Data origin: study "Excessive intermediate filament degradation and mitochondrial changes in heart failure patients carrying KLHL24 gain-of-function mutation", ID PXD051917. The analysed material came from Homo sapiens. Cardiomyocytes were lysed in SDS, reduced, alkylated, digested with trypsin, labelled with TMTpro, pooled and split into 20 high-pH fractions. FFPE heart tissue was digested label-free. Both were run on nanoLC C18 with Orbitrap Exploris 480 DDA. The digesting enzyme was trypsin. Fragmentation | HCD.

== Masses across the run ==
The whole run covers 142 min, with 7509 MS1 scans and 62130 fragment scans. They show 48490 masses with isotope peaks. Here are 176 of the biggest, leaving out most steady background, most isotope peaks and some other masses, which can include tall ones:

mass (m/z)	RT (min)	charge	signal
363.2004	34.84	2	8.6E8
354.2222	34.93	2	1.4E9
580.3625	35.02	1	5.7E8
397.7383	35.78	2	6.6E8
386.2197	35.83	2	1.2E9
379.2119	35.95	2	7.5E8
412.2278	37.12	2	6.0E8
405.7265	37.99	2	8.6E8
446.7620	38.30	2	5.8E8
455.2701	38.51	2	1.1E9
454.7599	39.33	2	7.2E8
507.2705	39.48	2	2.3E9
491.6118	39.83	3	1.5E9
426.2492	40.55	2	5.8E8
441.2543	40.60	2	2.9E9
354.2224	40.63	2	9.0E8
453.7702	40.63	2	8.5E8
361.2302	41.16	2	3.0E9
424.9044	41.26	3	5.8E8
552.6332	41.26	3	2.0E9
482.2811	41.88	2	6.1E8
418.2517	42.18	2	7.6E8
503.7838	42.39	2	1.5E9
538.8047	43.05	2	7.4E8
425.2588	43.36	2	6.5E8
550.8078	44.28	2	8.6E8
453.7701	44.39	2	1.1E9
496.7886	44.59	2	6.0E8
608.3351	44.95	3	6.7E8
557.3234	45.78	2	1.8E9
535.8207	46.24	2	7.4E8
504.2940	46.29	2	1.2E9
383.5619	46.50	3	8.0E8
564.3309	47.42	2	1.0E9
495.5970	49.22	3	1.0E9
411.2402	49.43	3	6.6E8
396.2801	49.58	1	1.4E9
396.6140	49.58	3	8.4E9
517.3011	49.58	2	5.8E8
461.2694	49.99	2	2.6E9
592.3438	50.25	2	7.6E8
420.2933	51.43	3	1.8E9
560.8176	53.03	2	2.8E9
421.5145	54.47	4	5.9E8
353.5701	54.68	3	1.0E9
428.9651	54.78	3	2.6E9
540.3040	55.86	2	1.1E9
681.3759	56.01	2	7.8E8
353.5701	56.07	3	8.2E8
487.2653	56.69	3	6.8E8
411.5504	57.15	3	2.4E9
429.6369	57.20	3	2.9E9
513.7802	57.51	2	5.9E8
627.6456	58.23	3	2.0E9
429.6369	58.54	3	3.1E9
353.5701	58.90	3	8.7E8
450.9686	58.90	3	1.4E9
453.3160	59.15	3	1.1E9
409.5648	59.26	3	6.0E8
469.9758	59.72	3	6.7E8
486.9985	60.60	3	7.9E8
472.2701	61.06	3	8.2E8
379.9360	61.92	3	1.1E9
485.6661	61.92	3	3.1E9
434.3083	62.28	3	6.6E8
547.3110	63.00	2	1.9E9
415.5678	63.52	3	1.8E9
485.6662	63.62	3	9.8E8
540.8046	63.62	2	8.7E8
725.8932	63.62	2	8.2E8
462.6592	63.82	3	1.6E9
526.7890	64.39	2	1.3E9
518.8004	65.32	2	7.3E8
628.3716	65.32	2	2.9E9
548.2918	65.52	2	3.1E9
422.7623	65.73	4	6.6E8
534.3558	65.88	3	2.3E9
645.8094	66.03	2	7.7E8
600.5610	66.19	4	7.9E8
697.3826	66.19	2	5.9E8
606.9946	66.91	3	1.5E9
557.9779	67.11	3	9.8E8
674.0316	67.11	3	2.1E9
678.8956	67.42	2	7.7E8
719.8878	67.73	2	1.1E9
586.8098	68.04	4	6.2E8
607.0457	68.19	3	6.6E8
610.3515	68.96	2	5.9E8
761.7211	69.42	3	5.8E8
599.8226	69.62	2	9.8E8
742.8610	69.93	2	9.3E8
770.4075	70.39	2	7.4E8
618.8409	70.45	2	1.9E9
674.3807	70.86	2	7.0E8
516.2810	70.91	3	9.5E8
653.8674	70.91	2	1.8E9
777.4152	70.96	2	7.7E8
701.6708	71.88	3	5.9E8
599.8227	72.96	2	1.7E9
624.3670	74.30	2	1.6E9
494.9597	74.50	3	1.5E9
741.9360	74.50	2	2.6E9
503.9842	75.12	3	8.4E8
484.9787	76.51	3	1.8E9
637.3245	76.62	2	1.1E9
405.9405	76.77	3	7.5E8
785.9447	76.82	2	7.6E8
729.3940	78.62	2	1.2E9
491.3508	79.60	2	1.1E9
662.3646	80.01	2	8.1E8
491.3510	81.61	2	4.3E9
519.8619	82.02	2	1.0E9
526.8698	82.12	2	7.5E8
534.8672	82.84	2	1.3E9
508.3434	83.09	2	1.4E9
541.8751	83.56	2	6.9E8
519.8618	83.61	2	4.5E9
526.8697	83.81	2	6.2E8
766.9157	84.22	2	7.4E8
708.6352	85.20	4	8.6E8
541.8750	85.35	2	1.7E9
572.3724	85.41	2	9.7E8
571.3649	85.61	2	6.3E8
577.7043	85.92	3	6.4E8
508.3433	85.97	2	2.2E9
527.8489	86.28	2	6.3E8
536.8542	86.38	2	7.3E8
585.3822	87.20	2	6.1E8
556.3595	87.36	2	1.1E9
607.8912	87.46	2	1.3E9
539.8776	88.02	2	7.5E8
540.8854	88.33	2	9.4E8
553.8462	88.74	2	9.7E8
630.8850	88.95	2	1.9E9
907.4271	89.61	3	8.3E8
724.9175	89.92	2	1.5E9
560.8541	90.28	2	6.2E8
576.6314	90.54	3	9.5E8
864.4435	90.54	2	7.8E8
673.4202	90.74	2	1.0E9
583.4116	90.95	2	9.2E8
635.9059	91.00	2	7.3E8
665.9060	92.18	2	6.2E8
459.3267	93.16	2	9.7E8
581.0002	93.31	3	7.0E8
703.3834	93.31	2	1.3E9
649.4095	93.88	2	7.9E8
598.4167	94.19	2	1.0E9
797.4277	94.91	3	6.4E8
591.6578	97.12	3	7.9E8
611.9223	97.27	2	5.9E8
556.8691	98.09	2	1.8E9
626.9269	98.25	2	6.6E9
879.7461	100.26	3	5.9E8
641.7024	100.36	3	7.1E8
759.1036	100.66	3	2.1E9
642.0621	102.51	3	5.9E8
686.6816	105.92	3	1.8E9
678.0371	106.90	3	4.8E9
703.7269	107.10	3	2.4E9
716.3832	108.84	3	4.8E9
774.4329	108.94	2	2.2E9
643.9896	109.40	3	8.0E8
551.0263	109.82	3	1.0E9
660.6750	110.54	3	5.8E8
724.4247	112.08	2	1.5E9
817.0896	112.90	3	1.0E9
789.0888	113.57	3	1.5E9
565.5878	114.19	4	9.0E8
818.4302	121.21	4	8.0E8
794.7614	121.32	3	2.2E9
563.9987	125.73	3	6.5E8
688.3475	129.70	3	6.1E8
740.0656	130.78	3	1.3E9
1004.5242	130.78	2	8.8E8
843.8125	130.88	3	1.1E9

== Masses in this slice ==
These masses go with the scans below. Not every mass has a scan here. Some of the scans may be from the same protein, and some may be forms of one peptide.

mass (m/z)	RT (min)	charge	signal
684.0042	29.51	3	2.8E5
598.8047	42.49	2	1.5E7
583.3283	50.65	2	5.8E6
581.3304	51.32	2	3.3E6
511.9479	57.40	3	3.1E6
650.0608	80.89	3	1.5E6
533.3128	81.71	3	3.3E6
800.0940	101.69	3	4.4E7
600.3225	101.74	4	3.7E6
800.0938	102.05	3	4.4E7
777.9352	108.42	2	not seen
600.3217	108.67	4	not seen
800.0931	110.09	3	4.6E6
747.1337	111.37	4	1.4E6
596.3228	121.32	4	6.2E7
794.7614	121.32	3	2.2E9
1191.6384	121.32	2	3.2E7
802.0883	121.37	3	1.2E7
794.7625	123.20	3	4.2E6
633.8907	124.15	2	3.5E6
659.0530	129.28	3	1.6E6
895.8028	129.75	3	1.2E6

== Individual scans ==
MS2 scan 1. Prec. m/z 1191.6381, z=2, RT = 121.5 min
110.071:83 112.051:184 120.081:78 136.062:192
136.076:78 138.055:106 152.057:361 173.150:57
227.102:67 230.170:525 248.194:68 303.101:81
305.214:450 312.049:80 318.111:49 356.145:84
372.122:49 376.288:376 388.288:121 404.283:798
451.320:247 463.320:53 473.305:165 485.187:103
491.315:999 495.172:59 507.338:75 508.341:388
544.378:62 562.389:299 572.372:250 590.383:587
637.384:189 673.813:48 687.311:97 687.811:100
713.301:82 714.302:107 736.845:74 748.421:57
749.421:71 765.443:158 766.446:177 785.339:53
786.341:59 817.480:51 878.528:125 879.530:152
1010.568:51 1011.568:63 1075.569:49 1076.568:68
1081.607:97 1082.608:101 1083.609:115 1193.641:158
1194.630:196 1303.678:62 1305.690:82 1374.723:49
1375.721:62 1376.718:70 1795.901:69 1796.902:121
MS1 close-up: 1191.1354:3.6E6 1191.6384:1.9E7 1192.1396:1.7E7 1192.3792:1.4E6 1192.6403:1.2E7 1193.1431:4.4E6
Explained peaks: [(451.320, "y1"), (508.341, "y2"), (637.384, "y3"), (765.443, "y4"), (878.528, "y5"), (404.283, "b1"), (491.315, "b2"), (590.383, "b3"), (748.421, "y4-NH3"), (473.305, "b2-H2O"), (572.372, "b3-H2O"), (376.288, "a1"), (463.320, "a2"), (562.389, "a3"), (227.102, "internal PE"), (318.111, "internal DAM"), (356.145, "internal PEE"), (485.187, "internal PEEE"), (713.301, "internal PEEELD"), (305.214, "cleaved tag")]
Likeliest peptide: [TMTpro]-VSVPEEELDAMLQEGK[TMTpro]
Confidence: 99%
Source protein: Myosin regulatory light chain 2, atrial isoform (MYL7, Q01449)

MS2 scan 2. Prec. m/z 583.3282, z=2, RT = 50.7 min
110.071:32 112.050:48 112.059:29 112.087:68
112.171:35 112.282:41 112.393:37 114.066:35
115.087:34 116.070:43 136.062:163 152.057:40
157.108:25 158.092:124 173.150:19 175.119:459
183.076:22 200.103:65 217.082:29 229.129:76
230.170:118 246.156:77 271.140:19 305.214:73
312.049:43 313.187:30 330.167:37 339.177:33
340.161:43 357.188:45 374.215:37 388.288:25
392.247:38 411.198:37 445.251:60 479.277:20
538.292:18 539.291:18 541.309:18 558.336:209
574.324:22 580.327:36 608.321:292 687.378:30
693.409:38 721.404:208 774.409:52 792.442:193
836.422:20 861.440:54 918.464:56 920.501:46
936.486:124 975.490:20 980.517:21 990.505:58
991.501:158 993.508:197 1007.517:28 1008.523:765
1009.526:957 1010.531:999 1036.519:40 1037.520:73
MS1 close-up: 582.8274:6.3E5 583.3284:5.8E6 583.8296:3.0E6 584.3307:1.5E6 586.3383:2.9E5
Explained peaks: [(175.119, "y1"), (246.156, "y2"), (374.215, "y3"), (445.251, "y4"), (558.336, "y5"), (687.378, "y6"), (774.409, "y7"), (392.247, "b1"), (479.277, "b2"), (608.321, "b3"), (721.404, "b4"), (792.442, "b5"), (920.501, "b6"), (157.108, "y1-H2O"), (158.092, "y1-NH3"), (229.129, "y2-NH3"), (357.188, "y3-NH3"), (541.309, "y5-NH3"), (580.327, "a3"), (693.409, "a4"), (574.324, "precursor-H2O²⁺"), (271.140, "internal AQA"), (313.187, "internal LAQ"), (330.167, "internal SEL"), (112.087, "imm. R-NH3"), (305.214, "cleaved tag")]
Likeliest peptide: [TMTpro]-SSELAQAR
Confidence: 99%
Source protein: Radixin (RDX, P35241)

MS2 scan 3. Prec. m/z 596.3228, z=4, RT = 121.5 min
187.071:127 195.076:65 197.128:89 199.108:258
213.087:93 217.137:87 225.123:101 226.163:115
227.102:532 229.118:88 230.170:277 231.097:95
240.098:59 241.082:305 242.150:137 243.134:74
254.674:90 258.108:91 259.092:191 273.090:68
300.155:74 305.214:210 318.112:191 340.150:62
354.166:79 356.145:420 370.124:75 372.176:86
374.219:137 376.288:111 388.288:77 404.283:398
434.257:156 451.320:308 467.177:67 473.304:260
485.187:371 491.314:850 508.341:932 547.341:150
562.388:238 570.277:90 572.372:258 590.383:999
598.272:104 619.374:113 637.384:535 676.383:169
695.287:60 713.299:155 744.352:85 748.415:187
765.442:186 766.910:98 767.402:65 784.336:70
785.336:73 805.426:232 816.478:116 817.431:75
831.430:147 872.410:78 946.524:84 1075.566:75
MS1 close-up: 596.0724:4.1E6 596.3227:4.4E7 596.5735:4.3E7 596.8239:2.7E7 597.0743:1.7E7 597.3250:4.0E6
The same neutral mass as scan 1, at another charge and at about the same time. Shared peaks include that scan's b1, b2, b3, y1, y2, y3 and y4.
Explained peaks: [(451.320, "y1"), (226.163, "y1²⁺"), (508.341, "y2"), (254.674, "y2²⁺"), (637.384, "y3"), (765.442, "y4"), (404.283, "b1"), (491.314, "b2"), (590.383, "b3"), (816.478, "b5"), (619.374, "y3-H2O"), (748.415, "y4-NH3"), (374.219, "y4-H2O²⁺"), (473.304, "b2-H2O"), (572.372, "b3-H2O"), (376.288, "a1"), (562.388, "a3"), (187.071, "internal DA"), (197.128, "internal VP"), (199.108, "internal PE-CO"), (225.123, "internal EL-H2O"), (227.102, "internal PE"), (229.118, "internal LD"), (231.097, "internal EE-CO"), (240.098, "internal QE-H2O"), (241.082, "internal EE-H2O"), (242.150, "internal LQ"), (243.134, "internal EL"), (258.108, "internal QE"), (259.092, "internal EE"), (300.155, "internal LDA"), (318.112, "internal DAM"), (354.166, "internal EEL-H2O"), (356.145, "internal PEE"), (372.176, "internal EEL"), (485.187, "internal PEEE"), (598.272, "internal PEEEL"), (713.299, "internal PEEELD"), (305.214, "cleaved tag")]
Likeliest peptide: [TMTpro]-VSVPEEELDAMLQEGK[TMTpro]
Confidence: 99%
Source protein: Myosin regulatory light chain 2, atrial isoform (MYL7, Q01449)

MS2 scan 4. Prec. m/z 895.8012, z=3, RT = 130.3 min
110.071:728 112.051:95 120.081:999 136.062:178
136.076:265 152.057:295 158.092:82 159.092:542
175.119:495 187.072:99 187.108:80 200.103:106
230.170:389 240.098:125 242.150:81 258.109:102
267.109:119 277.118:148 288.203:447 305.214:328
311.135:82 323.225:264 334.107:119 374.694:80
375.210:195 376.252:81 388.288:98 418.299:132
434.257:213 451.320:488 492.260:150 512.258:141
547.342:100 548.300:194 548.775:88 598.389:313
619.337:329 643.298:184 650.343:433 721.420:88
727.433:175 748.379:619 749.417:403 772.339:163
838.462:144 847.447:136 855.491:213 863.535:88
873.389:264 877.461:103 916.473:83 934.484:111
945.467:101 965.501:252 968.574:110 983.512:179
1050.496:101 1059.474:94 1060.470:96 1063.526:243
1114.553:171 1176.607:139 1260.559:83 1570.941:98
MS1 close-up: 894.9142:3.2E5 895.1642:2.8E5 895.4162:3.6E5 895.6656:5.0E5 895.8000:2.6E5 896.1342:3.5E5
Explained peaks: [(451.320, "y1"), (598.389, "y2"), (727.433, "y3"), (855.491, "y4"), (968.574, "y5"), (650.343, "b4"), (749.417, "b5"), (983.512, "b7"), (1114.553, "b8"), (838.462, "y4-NH3"), (965.501, "b7-H2O"), (721.420, "a5"), (120.081, "imm. F"), (305.214, "cleaved tag")]
Likeliest peptide: [TMTpro]-GSSNVFSMFEQAQIQEFK[TMTpro]
Confidence: 99%
Source protein: Myosin regulatory light chain 2, atrial isoform (MYL7, Q01449)
Probably mixed in: [TMTpro]-ENAEVSMDVSLAYRDDAFAEWTEMAHER/4 at m/z 894.91, with y1 175.119, y4 512.258, b2 548.300, b3 619.337, y5 643.298, b4 748.379, y6 772.339, b5 847.447, y7 873.389, b6 934.484, y8 1059.474

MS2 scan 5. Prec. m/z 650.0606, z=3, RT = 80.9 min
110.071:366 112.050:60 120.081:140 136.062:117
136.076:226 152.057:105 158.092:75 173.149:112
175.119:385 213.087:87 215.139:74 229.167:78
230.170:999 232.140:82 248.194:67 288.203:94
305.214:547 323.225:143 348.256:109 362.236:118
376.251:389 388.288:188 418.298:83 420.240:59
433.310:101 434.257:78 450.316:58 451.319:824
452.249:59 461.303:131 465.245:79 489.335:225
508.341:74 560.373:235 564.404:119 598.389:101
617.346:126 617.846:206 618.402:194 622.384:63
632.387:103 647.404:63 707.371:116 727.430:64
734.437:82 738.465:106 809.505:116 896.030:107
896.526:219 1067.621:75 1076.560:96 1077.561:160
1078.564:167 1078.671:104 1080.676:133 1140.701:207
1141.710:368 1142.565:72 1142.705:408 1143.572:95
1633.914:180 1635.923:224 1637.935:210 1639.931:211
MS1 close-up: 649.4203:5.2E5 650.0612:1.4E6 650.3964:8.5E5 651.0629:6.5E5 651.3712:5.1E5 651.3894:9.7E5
Explained peaks: [(451.319, "y1"), (598.389, "y2"), (727.430, "y3"), (362.236, "b1"), (461.303, "b2"), (560.373, "b3"), (433.310, "a2"), (120.081, "imm. F"), (305.214, "cleaved tag")]
Likeliest peptide: [TMTpro]-GVVNK[TMTpro]DEFK[TMTpro]
Confidence: 99%
Source protein: Myosin regulatory light chain 2, atrial isoform (MYL7, Q01449)

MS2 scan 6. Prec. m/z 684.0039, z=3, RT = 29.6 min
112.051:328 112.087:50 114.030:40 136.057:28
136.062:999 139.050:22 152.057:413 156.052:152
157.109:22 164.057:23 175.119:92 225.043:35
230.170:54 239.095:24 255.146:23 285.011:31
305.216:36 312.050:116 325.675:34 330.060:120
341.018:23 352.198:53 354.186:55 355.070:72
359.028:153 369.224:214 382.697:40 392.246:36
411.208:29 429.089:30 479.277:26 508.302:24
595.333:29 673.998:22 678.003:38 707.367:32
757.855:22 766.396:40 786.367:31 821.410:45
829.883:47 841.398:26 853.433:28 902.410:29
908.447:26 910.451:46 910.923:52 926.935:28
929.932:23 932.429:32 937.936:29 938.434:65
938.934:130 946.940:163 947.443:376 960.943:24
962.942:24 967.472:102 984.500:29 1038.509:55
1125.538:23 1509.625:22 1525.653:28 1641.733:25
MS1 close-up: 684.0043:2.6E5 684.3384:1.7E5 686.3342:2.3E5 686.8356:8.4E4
Explained peaks: [(175.119, "y1"), (369.224, "y3"), (984.500, "y10"), (757.855, "y18²⁺"), (786.367, "y19²⁺"), (829.883, "y20²⁺"), (392.246, "b1"), (479.277, "b2"), (707.367, "b6"), (821.410, "b8"), (908.447, "b9"), (1525.653, "b17"), (841.398, "b18²⁺"), (938.434, "b20²⁺"), (157.109, "y1-H2O"), (255.146, "y2-NH3"), (352.198, "y3-NH3"), (595.333, "y5-NH3"), (766.396, "y7-NH3"), (853.433, "y8-NH3"), (910.451, "y9-NH3"), (967.472, "y10-NH3"), (1038.509, "y11-NH3"), (1125.538, "y12-NH3"), (1641.733, "y20-NH3"), (929.932, "b20-NH3²⁺"), (508.302, "a3"), (678.003, "precursor-H2O³⁺"), (112.087, "imm. R-NH3"), (305.216, "cleaved tag"), (938.934, "b20²⁺+i")]
Likeliest peptide: [TMTpro]-SSGGGGGGSSAGGSGNSRPPR
Confidence: 99%
Source protein: Hsp70-binding protein 1 (HSPBP1, Q9NZL4)

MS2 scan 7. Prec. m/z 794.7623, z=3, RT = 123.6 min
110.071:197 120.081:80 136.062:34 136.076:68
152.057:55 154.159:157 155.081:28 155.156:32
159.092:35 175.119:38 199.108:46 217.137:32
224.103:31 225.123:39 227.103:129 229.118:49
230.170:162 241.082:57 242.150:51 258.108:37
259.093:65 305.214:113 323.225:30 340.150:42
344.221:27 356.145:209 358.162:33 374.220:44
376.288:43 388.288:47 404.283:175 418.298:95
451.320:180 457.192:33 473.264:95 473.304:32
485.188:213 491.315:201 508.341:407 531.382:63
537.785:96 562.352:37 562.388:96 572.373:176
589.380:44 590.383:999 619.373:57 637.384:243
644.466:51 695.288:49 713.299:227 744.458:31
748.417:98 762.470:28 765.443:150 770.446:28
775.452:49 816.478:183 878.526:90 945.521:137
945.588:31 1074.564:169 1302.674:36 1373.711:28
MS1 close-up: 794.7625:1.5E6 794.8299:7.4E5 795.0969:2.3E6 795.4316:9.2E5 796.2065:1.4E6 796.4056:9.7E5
Same neutral mass as scan 3, in a different charge state, but 2 min later. Recurring here: that scan's b1, b2, b3, b5, y1, y2, y3 and y4.
Explained peaks: [(451.320, "y1"), (508.341, "y2"), (637.384, "y3"), (765.443, "y4"), (878.526, "y5"), (404.283, "b1"), (491.315, "b2"), (590.383, "b3"), (816.478, "b5"), (945.521, "b6"), (1074.564, "b7"), (1302.674, "b9"), (1373.711, "b10"), (619.373, "y3-H2O"), (748.417, "y4-NH3"), (374.220, "y4-H2O²⁺"), (473.304, "b2-H2O"), (572.373, "b3-H2O"), (376.288, "a1"), (562.388, "a3"), (199.108, "internal PE-CO"), (227.103, "internal PE"), (229.118, "internal LD"), (241.082, "internal EE-H2O"), (242.150, "internal LQ"), (258.108, "internal QE"), (259.093, "internal EE"), (340.150, "internal ELD-H2O"), (356.145, "internal PEE"), (358.162, "internal ELD"), (485.188, "internal PEEE"), (713.299, "internal PEEELD"), (305.214, "cleaved tag")]
Likeliest peptide: [TMTpro]-VSVPEEELDAMLQEGK[TMTpro]
Confidence: 99%
Source protein: Myosin regulatory light chain 2, atrial isoform (MYL7, Q01449)

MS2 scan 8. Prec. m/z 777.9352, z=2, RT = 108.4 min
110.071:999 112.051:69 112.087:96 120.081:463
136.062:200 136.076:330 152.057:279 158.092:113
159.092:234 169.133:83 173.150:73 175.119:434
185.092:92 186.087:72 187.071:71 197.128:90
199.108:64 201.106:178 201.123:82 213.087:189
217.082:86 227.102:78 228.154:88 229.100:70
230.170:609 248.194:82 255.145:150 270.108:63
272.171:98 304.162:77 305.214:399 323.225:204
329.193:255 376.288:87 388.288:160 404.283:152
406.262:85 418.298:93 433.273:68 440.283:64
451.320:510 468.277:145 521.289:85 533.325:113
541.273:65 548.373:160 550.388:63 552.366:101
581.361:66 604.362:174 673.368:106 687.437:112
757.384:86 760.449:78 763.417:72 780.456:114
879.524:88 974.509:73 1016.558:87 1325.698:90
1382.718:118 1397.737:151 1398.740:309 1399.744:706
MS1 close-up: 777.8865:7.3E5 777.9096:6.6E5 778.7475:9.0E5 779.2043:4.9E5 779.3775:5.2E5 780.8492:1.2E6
Explained peaks: [(175.119, "y1"), (272.171, "y2"), (974.509, "y9"), (468.277, "b1"), (581.361, "b2"), (780.456, "b4"), (879.524, "b5"), (158.092, "y1-NH3"), (255.145, "y2-NH3"), (440.283, "a1"), (112.087, "imm. R-NH3"), (136.076, "imm. Y"), (305.214, "cleaved tag")]
Likeliest peptide: [TMTpro]-YLQAVVSSMPR
Confidence: 99%
Source protein: Myotubularin-related protein 5 (SBF1, O95248)

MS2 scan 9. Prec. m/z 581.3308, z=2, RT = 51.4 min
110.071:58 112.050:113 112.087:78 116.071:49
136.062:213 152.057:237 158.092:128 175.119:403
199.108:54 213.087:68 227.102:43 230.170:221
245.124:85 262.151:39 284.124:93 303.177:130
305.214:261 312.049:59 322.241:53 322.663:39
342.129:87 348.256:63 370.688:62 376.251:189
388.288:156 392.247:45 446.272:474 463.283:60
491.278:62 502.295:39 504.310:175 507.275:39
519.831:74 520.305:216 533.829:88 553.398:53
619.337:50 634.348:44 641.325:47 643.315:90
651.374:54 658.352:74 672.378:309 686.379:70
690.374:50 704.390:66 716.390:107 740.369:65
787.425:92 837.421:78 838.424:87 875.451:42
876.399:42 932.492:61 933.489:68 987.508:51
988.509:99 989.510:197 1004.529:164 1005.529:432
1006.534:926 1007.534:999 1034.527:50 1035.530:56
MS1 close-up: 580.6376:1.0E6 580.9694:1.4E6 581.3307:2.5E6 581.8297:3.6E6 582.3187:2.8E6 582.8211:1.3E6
Explained peaks: [(175.119, "y1"), (262.151, "y2"), (446.272, "y4"), (658.352, "y6"), (376.251, "b1"), (504.310, "b2"), (716.390, "b4"), (787.425, "b5"), (158.092, "y1-NH3"), (245.124, "y2-NH3"), (641.325, "y6-NH3"), (348.256, "a1"), (284.124, "internal PDA"), (112.087, "imm. R-NH3"), (305.214, "cleaved tag")]
Likeliest peptide: [TMTpro]-AQPDAISR
Confidence: 99%
Source protein: Myotubularin-related protein 5 (SBF1, O95248)

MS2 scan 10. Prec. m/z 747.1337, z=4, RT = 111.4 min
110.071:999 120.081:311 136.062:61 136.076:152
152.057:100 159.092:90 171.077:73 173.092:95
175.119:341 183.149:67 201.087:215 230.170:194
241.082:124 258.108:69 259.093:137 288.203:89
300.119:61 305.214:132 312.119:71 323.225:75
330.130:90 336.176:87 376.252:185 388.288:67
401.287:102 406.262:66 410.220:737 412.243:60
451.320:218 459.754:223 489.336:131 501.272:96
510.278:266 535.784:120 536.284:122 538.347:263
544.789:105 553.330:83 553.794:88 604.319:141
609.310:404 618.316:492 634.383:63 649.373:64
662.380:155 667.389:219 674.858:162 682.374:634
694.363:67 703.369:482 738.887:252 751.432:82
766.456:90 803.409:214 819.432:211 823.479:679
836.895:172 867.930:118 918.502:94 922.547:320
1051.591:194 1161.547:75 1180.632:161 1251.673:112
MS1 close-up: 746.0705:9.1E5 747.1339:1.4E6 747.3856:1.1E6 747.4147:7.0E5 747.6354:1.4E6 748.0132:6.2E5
Explained peaks: [(175.119, "y1"), (288.203, "y2"), (401.287, "y3"), (538.347, "y4"), (667.389, "y5"), (766.456, "y6"), (823.479, "y7"), (412.243, "y7²⁺"), (922.547, "y8"), (1051.591, "y9"), (1180.632, "y10"), (1251.673, "y11"), (406.262, "b1"), (553.330, "b2"), (682.374, "b3"), (819.432, "b4"), (410.220, "b4²⁺"), (918.502, "b5"), (459.754, "b5²⁺"), (510.278, "b6²⁺"), (553.794, "b7²⁺"), (618.316, "b8²⁺"), (674.858, "b9²⁺"), (703.369, "b10²⁺"), (738.887, "b11²⁺"), (803.409, "b12²⁺"), (867.930, "b13²⁺"), (649.373, "y5-H2O"), (501.272, "b6-H2O²⁺"), (544.789, "b7-H2O²⁺"), (609.310, "b8-H2O²⁺"), (694.363, "b10-H2O²⁺"), (173.092, "internal AE-CO"), (201.087, "internal AE"), (241.082, "internal EE-H2O"), (258.108, "internal GAE"), (259.093, "internal EE"), (312.119, "internal AEE-H2O"), (330.130, "internal AEE"), (110.071, "imm. H"), (120.081, "imm. F"), (305.214, "cleaved tag")]
Likeliest peptide: [TMTpro]-TFEHVTSEIGAEEAEEVGVEHLLR
Confidence: 99%
Source protein: 26S proteasome non-ATPase regulatory subunit 7 (PSMD7, P51665)

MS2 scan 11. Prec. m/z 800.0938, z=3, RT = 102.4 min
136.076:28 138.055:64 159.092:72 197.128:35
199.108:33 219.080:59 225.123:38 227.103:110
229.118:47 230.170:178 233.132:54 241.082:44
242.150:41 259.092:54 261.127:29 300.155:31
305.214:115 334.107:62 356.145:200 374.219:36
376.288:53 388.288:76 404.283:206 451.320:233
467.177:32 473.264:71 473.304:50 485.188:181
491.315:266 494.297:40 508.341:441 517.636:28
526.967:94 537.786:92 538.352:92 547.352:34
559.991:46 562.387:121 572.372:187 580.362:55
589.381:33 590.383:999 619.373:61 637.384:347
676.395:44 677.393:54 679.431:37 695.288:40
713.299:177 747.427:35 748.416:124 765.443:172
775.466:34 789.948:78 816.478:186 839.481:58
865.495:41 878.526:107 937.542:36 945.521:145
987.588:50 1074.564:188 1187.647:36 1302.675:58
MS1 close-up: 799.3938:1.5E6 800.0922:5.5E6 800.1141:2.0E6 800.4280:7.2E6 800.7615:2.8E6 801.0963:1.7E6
Relative to scan 7, the neutral mass is about 15.99 Da heavier. Recurring here: that scan's b6, b7, b9, y1, y2, y3, y4 and y5.
Explained peaks: [(451.320, "y1"), (508.341, "y2"), (637.384, "y3"), (765.443, "y4"), (878.526, "y5"), (404.283, "b1"), (491.315, "b2"), (590.383, "b3"), (816.478, "b5"), (945.521, "b6"), (1074.564, "b7"), (1187.647, "b8"), (1302.675, "b9"), (619.373, "y3-H2O"), (747.427, "y4-H2O"), (748.416, "y4-NH3"), (374.219, "y4-H2O²⁺"), (473.304, "b2-H2O"), (572.372, "b3-H2O"), (376.288, "a1"), (562.387, "a3"), (197.128, "internal VP"), (199.108, "internal PE-CO"), (219.080, "internal AM[Oxidation]"), (227.103, "internal PE"), (229.118, "internal LD"), (233.132, "internal M[Oxidation]L-CO"), (241.082, "internal EE-H2O"), (242.150, "internal LQ"), (259.092, "internal EE"), (261.127, "internal M[Oxidation]L"), (300.155, "internal LDA"), (334.107, "internal DAM[Oxidation]"), (356.145, "internal PEE"), (485.188, "internal PEEE"), (713.299, "internal PEEELD"), (305.214, "cleaved tag")]
Likeliest peptide: [TMTpro]-VSVPEEELDAM[Oxidation]LQEGK[TMTpro]
Confidence: 99%
Source protein: Myosin regulatory light chain 2, atrial isoform (MYL7, Q01449)

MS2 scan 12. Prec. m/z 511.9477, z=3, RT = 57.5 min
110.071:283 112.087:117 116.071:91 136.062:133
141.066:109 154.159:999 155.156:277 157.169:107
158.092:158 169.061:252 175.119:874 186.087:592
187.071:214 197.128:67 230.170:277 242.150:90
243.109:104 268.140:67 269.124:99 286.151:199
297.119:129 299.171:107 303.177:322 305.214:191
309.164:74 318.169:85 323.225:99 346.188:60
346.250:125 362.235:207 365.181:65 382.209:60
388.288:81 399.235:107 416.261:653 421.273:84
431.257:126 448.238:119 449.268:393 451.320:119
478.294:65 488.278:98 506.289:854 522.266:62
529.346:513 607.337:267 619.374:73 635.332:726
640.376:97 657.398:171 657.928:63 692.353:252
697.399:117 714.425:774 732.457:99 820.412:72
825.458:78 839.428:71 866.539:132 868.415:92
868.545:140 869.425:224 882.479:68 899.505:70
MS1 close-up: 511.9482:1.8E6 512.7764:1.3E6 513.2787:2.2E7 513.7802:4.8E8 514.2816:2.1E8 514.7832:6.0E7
Explained peaks: [(175.119, "y1"), (303.177, "y2"), (416.261, "y3"), (529.346, "y4"), (657.398, "y5"), (714.425, "y6"), (899.505, "y8"), (362.235, "b1"), (449.268, "b2"), (506.289, "b3"), (635.332, "b4"), (692.353, "b5"), (820.412, "b6"), (158.092, "y1-NH3"), (286.151, "y2-NH3"), (399.235, "y3-NH3"), (640.376, "y5-NH3"), (697.399, "y6-NH3"), (825.458, "y7-NH3"), (882.479, "y8-NH3"), (431.257, "b2-H2O"), (488.278, "b3-H2O"), (421.273, "a2"), (478.294, "a3"), (607.337, "a4"), (169.061, "internal GE-H2O"), (186.087, "internal GQ"), (187.071, "internal GE"), (242.150, "internal QI"), (243.109, "internal GQG"), (299.171, "internal GQI"), (112.087, "imm. R-NH3"), (305.214, "cleaved tag")]
Likeliest peptide: [TMTpro]-GSGEGQGQILQR
Confidence: 99%
Source protein: Myotubularin-related protein 5 (SBF1, O95248)

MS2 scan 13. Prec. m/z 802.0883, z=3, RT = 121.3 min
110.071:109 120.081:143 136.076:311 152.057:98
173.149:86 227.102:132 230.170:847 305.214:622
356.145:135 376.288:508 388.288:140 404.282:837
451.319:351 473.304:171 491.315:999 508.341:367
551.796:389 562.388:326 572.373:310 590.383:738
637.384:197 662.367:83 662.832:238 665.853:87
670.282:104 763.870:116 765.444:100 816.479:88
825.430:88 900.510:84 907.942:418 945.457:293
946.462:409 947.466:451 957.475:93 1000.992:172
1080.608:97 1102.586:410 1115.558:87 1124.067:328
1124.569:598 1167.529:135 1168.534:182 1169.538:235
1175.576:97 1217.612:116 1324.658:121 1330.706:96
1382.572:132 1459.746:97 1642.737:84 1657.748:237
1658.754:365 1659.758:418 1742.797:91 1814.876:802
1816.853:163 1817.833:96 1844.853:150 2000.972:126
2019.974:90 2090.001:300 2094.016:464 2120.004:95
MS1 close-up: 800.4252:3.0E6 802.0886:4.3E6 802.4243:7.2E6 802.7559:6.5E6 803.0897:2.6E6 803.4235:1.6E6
Compared with scan 7, this peptide measures about 21.98 Da heavier. Shared peaks include scan 7's b1, b2, b3, b5, y1, y2, y3 and y4. Moved by the same mass: scan 7's b9 to 1324.658.
Explained peaks: [(451.319, "y1"), (508.341, "y2"), (637.384, "y3"), (765.444, "y4"), (1080.608, "y7"), (1217.612, "y8"), (1330.706, "y9"), (665.853, "y9²⁺"), (1459.746, "y10"), (1814.876, "y13"), (907.942, "y13²⁺"), (957.475, "y14²⁺"), (2000.972, "y15"), (1000.992, "y15²⁺"), (404.282, "b1"), (491.315, "b2"), (590.383, "b3"), (816.479, "b5"), (1324.658, "b9"), (473.304, "b2-H2O"), (572.373, "b3-H2O"), (376.288, "a1"), (562.388, "a3"), (227.102, "internal PE"), (356.145, "internal PEE"), (305.214, "cleaved tag")]
Likeliest peptide: [TMTpro]-VSVPEEELDAMLQEGK[TMTpro] with a sodium ion in place of a proton (+21.982 Da); the site is not settled
Confidence: 90%
Source protein: Myosin regulatory light chain 2, atrial isoform (MYL7, Q01449)

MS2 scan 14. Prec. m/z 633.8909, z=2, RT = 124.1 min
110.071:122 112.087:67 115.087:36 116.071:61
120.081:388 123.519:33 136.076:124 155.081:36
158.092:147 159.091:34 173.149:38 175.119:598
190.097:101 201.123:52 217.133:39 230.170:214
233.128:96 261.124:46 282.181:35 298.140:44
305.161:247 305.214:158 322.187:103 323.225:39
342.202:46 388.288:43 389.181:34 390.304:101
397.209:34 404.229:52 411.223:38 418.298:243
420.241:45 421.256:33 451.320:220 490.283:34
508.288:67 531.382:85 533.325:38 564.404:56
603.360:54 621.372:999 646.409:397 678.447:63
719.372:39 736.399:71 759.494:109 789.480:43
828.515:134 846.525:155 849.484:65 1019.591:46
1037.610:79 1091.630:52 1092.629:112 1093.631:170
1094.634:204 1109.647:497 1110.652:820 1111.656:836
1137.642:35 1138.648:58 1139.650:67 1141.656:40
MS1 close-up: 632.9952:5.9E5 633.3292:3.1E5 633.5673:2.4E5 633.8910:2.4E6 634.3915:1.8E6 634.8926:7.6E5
Explained peaks: [(175.119, "y1"), (322.187, "y2"), (421.256, "y3"), (508.288, "y4"), (621.372, "y5"), (736.399, "y6"), (849.484, "y7"), (418.298, "b1"), (531.382, "b2"), (646.409, "b3"), (759.494, "b4"), (846.525, "b5"), (158.092, "y1-NH3"), (305.161, "y2-NH3"), (404.229, "y3-NH3"), (603.360, "y5-H2O"), (719.372, "y6-NH3"), (828.515, "b5-H2O"), (390.304, "a1"), (201.123, "internal LS"), (342.202, "internal LDL"), (112.087, "imm. R-NH3"), (120.081, "imm. F"), (305.214, "cleaved tag")]
Likeliest peptide: [TMTpro]-LLDLSVFR
Confidence: 99%
Source protein: Monocarboxylate transporter 4 (SLC16A3, O15427)

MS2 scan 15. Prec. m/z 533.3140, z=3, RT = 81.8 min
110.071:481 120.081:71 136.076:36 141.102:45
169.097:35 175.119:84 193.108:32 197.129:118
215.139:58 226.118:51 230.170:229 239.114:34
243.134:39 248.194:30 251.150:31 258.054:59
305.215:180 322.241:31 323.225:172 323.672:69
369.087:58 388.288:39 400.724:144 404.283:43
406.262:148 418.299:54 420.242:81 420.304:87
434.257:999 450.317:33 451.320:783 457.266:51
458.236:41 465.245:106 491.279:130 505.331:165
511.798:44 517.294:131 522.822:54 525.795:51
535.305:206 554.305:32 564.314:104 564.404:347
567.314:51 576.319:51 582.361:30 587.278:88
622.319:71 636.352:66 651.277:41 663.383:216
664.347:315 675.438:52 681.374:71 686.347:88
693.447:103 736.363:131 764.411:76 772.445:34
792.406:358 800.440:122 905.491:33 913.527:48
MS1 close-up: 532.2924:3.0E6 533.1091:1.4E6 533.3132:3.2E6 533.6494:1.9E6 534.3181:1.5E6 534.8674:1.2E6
Explained peaks: [(451.320, "y1"), (564.404, "y2"), (693.447, "y3"), (434.257, "b1"), (535.305, "b2"), (664.347, "b3"), (792.406, "b4"), (905.491, "b5"), (675.438, "y3-H2O"), (517.294, "b2-H2O"), (406.262, "a1"), (636.352, "a3"), (764.411, "a4"), (215.139, "internal LE-CO"), (243.134, "internal LE"), (305.215, "cleaved tag")]
Likeliest peptide: [TMTpro]-ETEQLEIK[TMTpro]
Confidence: 99%
Source protein: Condensin complex subunit 3 (NCAPG, Q9BPX3)

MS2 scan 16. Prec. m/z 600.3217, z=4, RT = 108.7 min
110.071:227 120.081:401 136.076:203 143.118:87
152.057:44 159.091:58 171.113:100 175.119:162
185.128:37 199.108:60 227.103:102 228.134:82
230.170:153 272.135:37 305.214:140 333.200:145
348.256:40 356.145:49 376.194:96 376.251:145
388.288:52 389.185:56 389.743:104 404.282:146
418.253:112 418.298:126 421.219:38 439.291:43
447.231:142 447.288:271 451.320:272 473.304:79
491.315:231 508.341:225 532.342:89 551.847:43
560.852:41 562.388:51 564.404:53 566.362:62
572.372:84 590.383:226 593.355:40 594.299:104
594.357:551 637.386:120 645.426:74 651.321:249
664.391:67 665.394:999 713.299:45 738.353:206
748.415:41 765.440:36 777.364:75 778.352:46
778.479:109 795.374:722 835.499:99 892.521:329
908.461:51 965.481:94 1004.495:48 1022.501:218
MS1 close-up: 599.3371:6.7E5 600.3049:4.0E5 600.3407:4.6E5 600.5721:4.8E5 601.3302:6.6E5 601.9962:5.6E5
The same neutral mass as scan 11, in a different charge state, but 6 min later. Shared peaks include that scan's b1, b2, b3, y1, y2, y3 and y4.
Explained peaks: [(451.320, "y1"), (508.341, "y2"), (637.386, "y3"), (765.440, "y4"), (404.282, "b1"), (491.315, "b2"), (590.383, "b3"), (748.415, "y4-NH3"), (473.304, "b2-H2O"), (572.372, "b3-H2O"), (562.388, "a3"), (305.214, "cleaved tag")]
Likeliest peptide: [TMTpro]-VSVPEEELDAM[Oxidation]LQEGK[TMTpro]
Confidence: 90%
Source protein: Myosin regulatory light chain 2, atrial isoform (MYL7, Q01449)

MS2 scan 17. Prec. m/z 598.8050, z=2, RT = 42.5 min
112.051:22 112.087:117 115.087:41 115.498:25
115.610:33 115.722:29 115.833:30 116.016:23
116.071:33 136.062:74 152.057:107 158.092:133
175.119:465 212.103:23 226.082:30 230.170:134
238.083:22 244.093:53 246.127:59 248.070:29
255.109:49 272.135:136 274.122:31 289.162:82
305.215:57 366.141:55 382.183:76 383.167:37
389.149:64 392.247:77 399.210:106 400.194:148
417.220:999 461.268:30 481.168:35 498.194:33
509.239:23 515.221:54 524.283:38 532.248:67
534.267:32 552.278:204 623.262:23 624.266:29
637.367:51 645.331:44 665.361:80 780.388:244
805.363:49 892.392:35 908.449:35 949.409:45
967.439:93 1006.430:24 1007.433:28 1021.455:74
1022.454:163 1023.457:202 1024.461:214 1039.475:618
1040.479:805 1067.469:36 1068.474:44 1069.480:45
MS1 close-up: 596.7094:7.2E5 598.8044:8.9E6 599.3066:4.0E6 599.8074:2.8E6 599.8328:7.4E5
Explained peaks: [(175.119, "y1"), (289.162, "y2"), (417.220, "y3"), (532.248, "y4"), (645.331, "y5"), (805.363, "y6"), (392.247, "b1"), (552.278, "b2"), (665.361, "b3"), (780.388, "b4"), (908.449, "b5"), (158.092, "y1-NH3"), (272.135, "y2-NH3"), (399.210, "y3-H2O"), (400.194, "y3-NH3"), (515.221, "y4-NH3"), (534.267, "b2-H2O"), (524.283, "a2"), (637.367, "a3"), (244.093, "internal DQ"), (246.127, "internal C[Carbamidomethyl]I-CO"), (274.122, "internal C[Carbamidomethyl]I"), (389.149, "internal C[Carbamidomethyl]ID"), (112.087, "imm. R-NH3"), (305.215, "cleaved tag")]
Likeliest peptide: [TMTpro]-SC[Carbamidomethyl]IDQNR
Confidence: 99%
Source protein: Myosin regulatory light chain 2, atrial isoform (MYL7, Q01449)

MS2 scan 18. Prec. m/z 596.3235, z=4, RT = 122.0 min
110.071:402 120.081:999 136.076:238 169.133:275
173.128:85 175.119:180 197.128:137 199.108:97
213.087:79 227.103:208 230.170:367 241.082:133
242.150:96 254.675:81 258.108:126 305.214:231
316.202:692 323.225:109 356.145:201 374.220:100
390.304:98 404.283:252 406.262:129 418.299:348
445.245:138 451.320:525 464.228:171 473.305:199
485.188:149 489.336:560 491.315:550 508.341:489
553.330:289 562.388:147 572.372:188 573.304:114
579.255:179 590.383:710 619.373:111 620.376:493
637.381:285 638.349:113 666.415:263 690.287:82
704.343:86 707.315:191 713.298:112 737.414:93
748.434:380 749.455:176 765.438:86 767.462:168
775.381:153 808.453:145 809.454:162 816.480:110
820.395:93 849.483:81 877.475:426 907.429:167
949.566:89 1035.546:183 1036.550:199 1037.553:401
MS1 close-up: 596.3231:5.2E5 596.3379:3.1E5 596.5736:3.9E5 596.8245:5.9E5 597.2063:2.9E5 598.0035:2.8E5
Same neutral mass as scan 7, in a different charge state, but 2 min earlier. Recurring here: scan 7's b1, b2, b3, b5, y1, y2, y3 and y4.
Explained peaks: [(451.320, "y1"), (508.341, "y2"), (254.675, "y2²⁺"), (637.381, "y3"), (765.438, "y4"), (404.283, "b1"), (491.315, "b2"), (590.383, "b3"), (816.480, "b5"), (619.373, "y3-H2O"), (374.220, "y4-H2O²⁺"), (473.305, "b2-H2O"), (572.372, "b3-H2O"), (562.388, "a3"), (356.145, "internal PEE"), (485.188, "internal PEEE"), (713.298, "internal PEEELD"), (305.214, "cleaved tag")]
Likeliest peptide: [TMTpro]-VSVPEEELDAMLQEGK[TMTpro]
Confidence: 99%
Source protein: Myosin regulatory light chain 2, atrial isoform (MYL7, Q01449)

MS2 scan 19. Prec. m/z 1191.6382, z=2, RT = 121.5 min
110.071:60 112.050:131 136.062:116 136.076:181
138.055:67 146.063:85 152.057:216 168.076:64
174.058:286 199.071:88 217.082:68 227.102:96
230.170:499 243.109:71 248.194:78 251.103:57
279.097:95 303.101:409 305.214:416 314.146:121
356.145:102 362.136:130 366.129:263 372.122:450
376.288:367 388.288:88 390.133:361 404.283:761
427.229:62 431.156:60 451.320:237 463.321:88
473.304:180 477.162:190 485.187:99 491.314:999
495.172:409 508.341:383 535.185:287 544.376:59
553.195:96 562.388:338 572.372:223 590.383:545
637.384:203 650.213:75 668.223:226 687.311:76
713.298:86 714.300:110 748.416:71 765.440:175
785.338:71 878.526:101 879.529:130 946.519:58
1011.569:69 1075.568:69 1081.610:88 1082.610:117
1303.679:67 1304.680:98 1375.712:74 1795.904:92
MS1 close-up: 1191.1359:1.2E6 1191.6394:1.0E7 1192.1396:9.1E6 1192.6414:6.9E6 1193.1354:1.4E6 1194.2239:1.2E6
The same precursor as scan 1 and at about the same time. The peaks in common include that scan's b1, b2, b3, y1, y2, y3, y4 and y5.
Explained peaks: [(451.320, "y1"), (508.341, "y2"), (637.384, "y3"), (765.440, "y4"), (878.526, "y5"), (404.283, "b1"), (491.314, "b2"), (590.383, "b3"), (748.416, "y4-NH3"), (473.304, "b2-H2O"), (572.372, "b3-H2O"), (376.288, "a1"), (463.321, "a2"), (562.388, "a3"), (356.145, "internal PEE"), (485.187, "internal PEEE"), (713.298, "internal PEEELD"), (305.214, "cleaved tag")]
Likeliest peptide: [TMTpro]-VSVPEEELDAMLQEGK[TMTpro]
Confidence: 99%
Source protein: Myosin regulatory light chain 2, atrial isoform (MYL7, Q01449)

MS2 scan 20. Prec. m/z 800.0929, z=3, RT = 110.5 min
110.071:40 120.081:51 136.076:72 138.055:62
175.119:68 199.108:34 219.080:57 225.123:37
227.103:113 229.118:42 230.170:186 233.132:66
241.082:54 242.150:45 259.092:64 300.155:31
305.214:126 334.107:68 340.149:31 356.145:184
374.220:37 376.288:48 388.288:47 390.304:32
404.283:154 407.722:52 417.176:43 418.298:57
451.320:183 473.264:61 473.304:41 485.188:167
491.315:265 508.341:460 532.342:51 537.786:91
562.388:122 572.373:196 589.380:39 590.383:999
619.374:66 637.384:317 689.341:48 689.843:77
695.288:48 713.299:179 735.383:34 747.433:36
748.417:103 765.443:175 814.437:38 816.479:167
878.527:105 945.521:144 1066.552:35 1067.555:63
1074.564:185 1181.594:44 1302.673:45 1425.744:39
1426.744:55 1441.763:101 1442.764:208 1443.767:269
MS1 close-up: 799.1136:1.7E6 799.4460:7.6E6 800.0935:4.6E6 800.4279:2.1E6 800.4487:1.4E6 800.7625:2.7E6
Same neutral mass as scan 16, at another charge, but 2 min later. The peaks in common include that scan's b1, b2, b3, y1, y2, y3 and y4.
Explained peaks: [(451.320, "y1"), (508.341, "y2"), (637.384, "y3"), (765.443, "y4"), (878.527, "y5"), (404.283, "b1"), (491.315, "b2"), (590.383, "b3"), (816.479, "b5"), (945.521, "b6"), (1074.564, "b7"), (1302.673, "b9"), (619.374, "y3-H2O"), (747.433, "y4-H2O"), (748.417, "y4-NH3"), (374.220, "y4-H2O²⁺"), (473.304, "b2-H2O"), (572.373, "b3-H2O"), (376.288, "a1"), (562.388, "a3"), (199.108, "internal PE-CO"), (219.080, "internal AM[Oxidation]"), (227.103, "internal PE"), (229.118, "internal LD"), (241.082, "internal EE-H2O"), (242.150, "internal LQ"), (259.092, "internal EE"), (300.155, "internal LDA"), (334.107, "internal DAM[Oxidation]"), (356.145, "internal PEE"), (485.188, "internal PEEE"), (713.299, "internal PEEELD"), (305.214, "cleaved tag")]
Likeliest peptide: [TMTpro]-VSVPEEELDAM[Oxidation]LQEGK[TMTpro]
Confidence: 99%
Source protein: Myosin regulatory light chain 2, atrial isoform (MYL7, Q01449)

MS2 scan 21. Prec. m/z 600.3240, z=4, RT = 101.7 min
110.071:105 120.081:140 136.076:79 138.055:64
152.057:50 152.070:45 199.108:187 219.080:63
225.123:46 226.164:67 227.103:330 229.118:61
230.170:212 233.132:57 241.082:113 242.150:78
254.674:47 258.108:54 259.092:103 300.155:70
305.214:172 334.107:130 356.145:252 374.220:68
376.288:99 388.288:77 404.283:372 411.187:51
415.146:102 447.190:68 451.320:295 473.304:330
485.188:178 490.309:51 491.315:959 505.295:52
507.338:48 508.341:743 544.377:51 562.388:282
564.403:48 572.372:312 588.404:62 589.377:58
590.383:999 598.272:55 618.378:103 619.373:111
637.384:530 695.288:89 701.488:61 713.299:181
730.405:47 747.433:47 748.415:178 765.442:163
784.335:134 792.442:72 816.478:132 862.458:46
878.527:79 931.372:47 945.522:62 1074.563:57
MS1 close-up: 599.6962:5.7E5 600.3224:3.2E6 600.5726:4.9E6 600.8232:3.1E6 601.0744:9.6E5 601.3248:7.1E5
Same neutral mass as scan 11, at another charge. Recurring here: that scan's b5, b6, b7, y1, y2, y3, y4 and y5.
Explained peaks: [(451.320, "y1"), (226.164, "y1²⁺"), (508.341, "y2"), (254.674, "y2²⁺"), (637.384, "y3"), (765.442, "y4"), (878.527, "y5"), (404.283, "b1"), (491.315, "b2"), (590.383, "b3"), (816.478, "b5"), (945.522, "b6"), (1074.563, "b7"), (619.373, "y3-H2O"), (747.433, "y4-H2O"), (748.415, "y4-NH3"), (374.220, "y4-H2O²⁺"), (473.304, "b2-H2O"), (572.372, "b3-H2O"), (376.288, "a1"), (562.388, "a3"), (199.108, "internal PE-CO"), (219.080, "internal AM[Oxidation]"), (227.103, "internal PE"), (229.118, "internal LD"), (241.082, "internal EE-H2O"), (242.150, "internal LQ"), (258.108, "internal QE"), (259.092, "internal EE"), (300.155, "internal LDA"), (334.107, "internal DAM[Oxidation]"), (356.145, "internal PEE"), (447.190, "internal LDAM[Oxidation]"), (485.188, "internal PEEE"), (598.272, "internal PEEEL"), (713.299, "internal PEEELD"), (305.214, "cleaved tag")]
Likeliest peptide: [TMTpro]-VSVPEEELDAM[Oxidation]LQEGK[TMTpro]
Confidence: 99%
Source protein: Myosin regulatory light chain 2, atrial isoform (MYL7, Q01449)

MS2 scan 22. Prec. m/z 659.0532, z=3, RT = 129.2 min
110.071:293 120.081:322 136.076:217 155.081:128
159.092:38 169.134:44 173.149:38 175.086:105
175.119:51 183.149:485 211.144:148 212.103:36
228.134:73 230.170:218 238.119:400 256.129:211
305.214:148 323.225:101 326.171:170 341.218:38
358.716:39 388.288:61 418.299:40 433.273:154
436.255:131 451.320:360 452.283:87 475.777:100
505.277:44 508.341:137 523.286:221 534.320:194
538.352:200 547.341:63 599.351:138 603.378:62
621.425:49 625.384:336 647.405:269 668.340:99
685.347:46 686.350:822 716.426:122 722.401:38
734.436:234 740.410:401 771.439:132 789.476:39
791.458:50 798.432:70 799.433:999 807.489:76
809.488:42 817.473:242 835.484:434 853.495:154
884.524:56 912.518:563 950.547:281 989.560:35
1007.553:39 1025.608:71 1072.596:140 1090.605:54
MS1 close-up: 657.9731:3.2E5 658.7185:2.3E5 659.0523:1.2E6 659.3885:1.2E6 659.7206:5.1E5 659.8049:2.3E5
Explained peaks: [(451.320, "y1"), (538.352, "y2"), (625.384, "y3"), (740.410, "y4"), (853.495, "y5"), (950.547, "y6"), (475.777, "y6²⁺"), (436.255, "b1"), (523.286, "b2"), (686.350, "b3"), (799.433, "b4"), (912.518, "b5"), (1025.608, "b6"), (722.401, "y4-H2O"), (835.484, "y5-H2O"), (505.277, "b2-H2O"), (668.340, "b3-H2O"), (771.439, "a4"), (884.524, "a5"), (183.149, "internal LP-CO"), (211.144, "internal LP"), (326.171, "internal PLD"), (136.076, "imm. Y"), (305.214, "cleaved tag")]
Likeliest peptide: [TMTpro]-MSYLLLPLDSSK[TMTpro]
Confidence: 99%
Source protein: Myotubularin-related protein 5 (SBF1, O95248)

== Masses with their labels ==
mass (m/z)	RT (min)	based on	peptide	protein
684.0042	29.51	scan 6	[TMTpro]-SSGGGGGGSSAGGSGNSRPPR	HSPBP1
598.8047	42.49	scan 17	[TMTpro]-SC[Carbamidomethyl]IDQNR	MYL7
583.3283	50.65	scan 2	[TMTpro]-SSELAQAR	RDX
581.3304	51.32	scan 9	[TMTpro]-AQPDAISR	SBF1
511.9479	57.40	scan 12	[TMTpro]-GSGEGQGQILQR	SBF1
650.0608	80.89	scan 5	[TMTpro]-GVVNK[TMTpro]DEFK[TMTpro]	MYL7
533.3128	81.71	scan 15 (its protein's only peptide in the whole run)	[TMTpro]-ETEQLEIK[TMTpro]	NCAPG (rests on one peptide)
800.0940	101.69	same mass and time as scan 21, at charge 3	[TMTpro]-VSVPEEELDAM[Oxidation]LQEGK[TMTpro]	MYL7
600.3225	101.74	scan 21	[TMTpro]-VSVPEEELDAM[Oxidation]LQEGK[TMTpro]	MYL7
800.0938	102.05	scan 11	[TMTpro]-VSVPEEELDAM[Oxidation]LQEGK[TMTpro]	MYL7
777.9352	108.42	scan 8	[TMTpro]-YLQAVVSSMPR	SBF1
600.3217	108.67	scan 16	[TMTpro]-VSVPEEELDAM[Oxidation]LQEGK[TMTpro]	MYL7
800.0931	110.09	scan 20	[TMTpro]-VSVPEEELDAM[Oxidation]LQEGK[TMTpro]	MYL7
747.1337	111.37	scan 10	[TMTpro]-TFEHVTSEIGAEEAEEVGVEHLLR	PSMD7
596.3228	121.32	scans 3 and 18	[TMTpro]-VSVPEEELDAMLQEGK[TMTpro]	MYL7
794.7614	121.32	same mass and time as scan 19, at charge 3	[TMTpro]-VSVPEEELDAMLQEGK[TMTpro]	MYL7
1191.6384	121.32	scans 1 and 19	[TMTpro]-VSVPEEELDAMLQEGK[TMTpro]	MYL7
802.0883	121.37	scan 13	[TMTpro]-VSVPEEELDAMLQEGK[TMTpro] with a sodium ion in place of a proton (+21.982 Da) (unlocalised)	MYL7
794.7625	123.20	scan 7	[TMTpro]-VSVPEEELDAMLQEGK[TMTpro]	MYL7
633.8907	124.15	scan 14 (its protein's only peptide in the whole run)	[TMTpro]-LLDLSVFR	SLC16A3 (rests on one peptide)
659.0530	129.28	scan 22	[TMTpro]-MSYLLLPLDSSK[TMTpro]	SBF1
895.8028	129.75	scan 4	[TMTpro]-GSSNVFSMFEQAQIQEFK[TMTpro]	MYL7

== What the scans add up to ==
- Scans 1, 3, 4, 5, 7, 11, 13, 16, 17, 18, 19, 20 and 21: 4 peptides of Myosin regulatory light chain 2, atrial isoform (MYL7, Q01449). These scans cover residues 21-38, 42-48, 67-82 and 120-128 of its 175 residues.
- Scans 8, 9, 12 and 22: 4 peptides of Myotubularin-related protein 5 (SBF1, O95248). These scans cover residues 19-30, 765-776, 1245-1255 and 1646-1653 of its 1868 residues.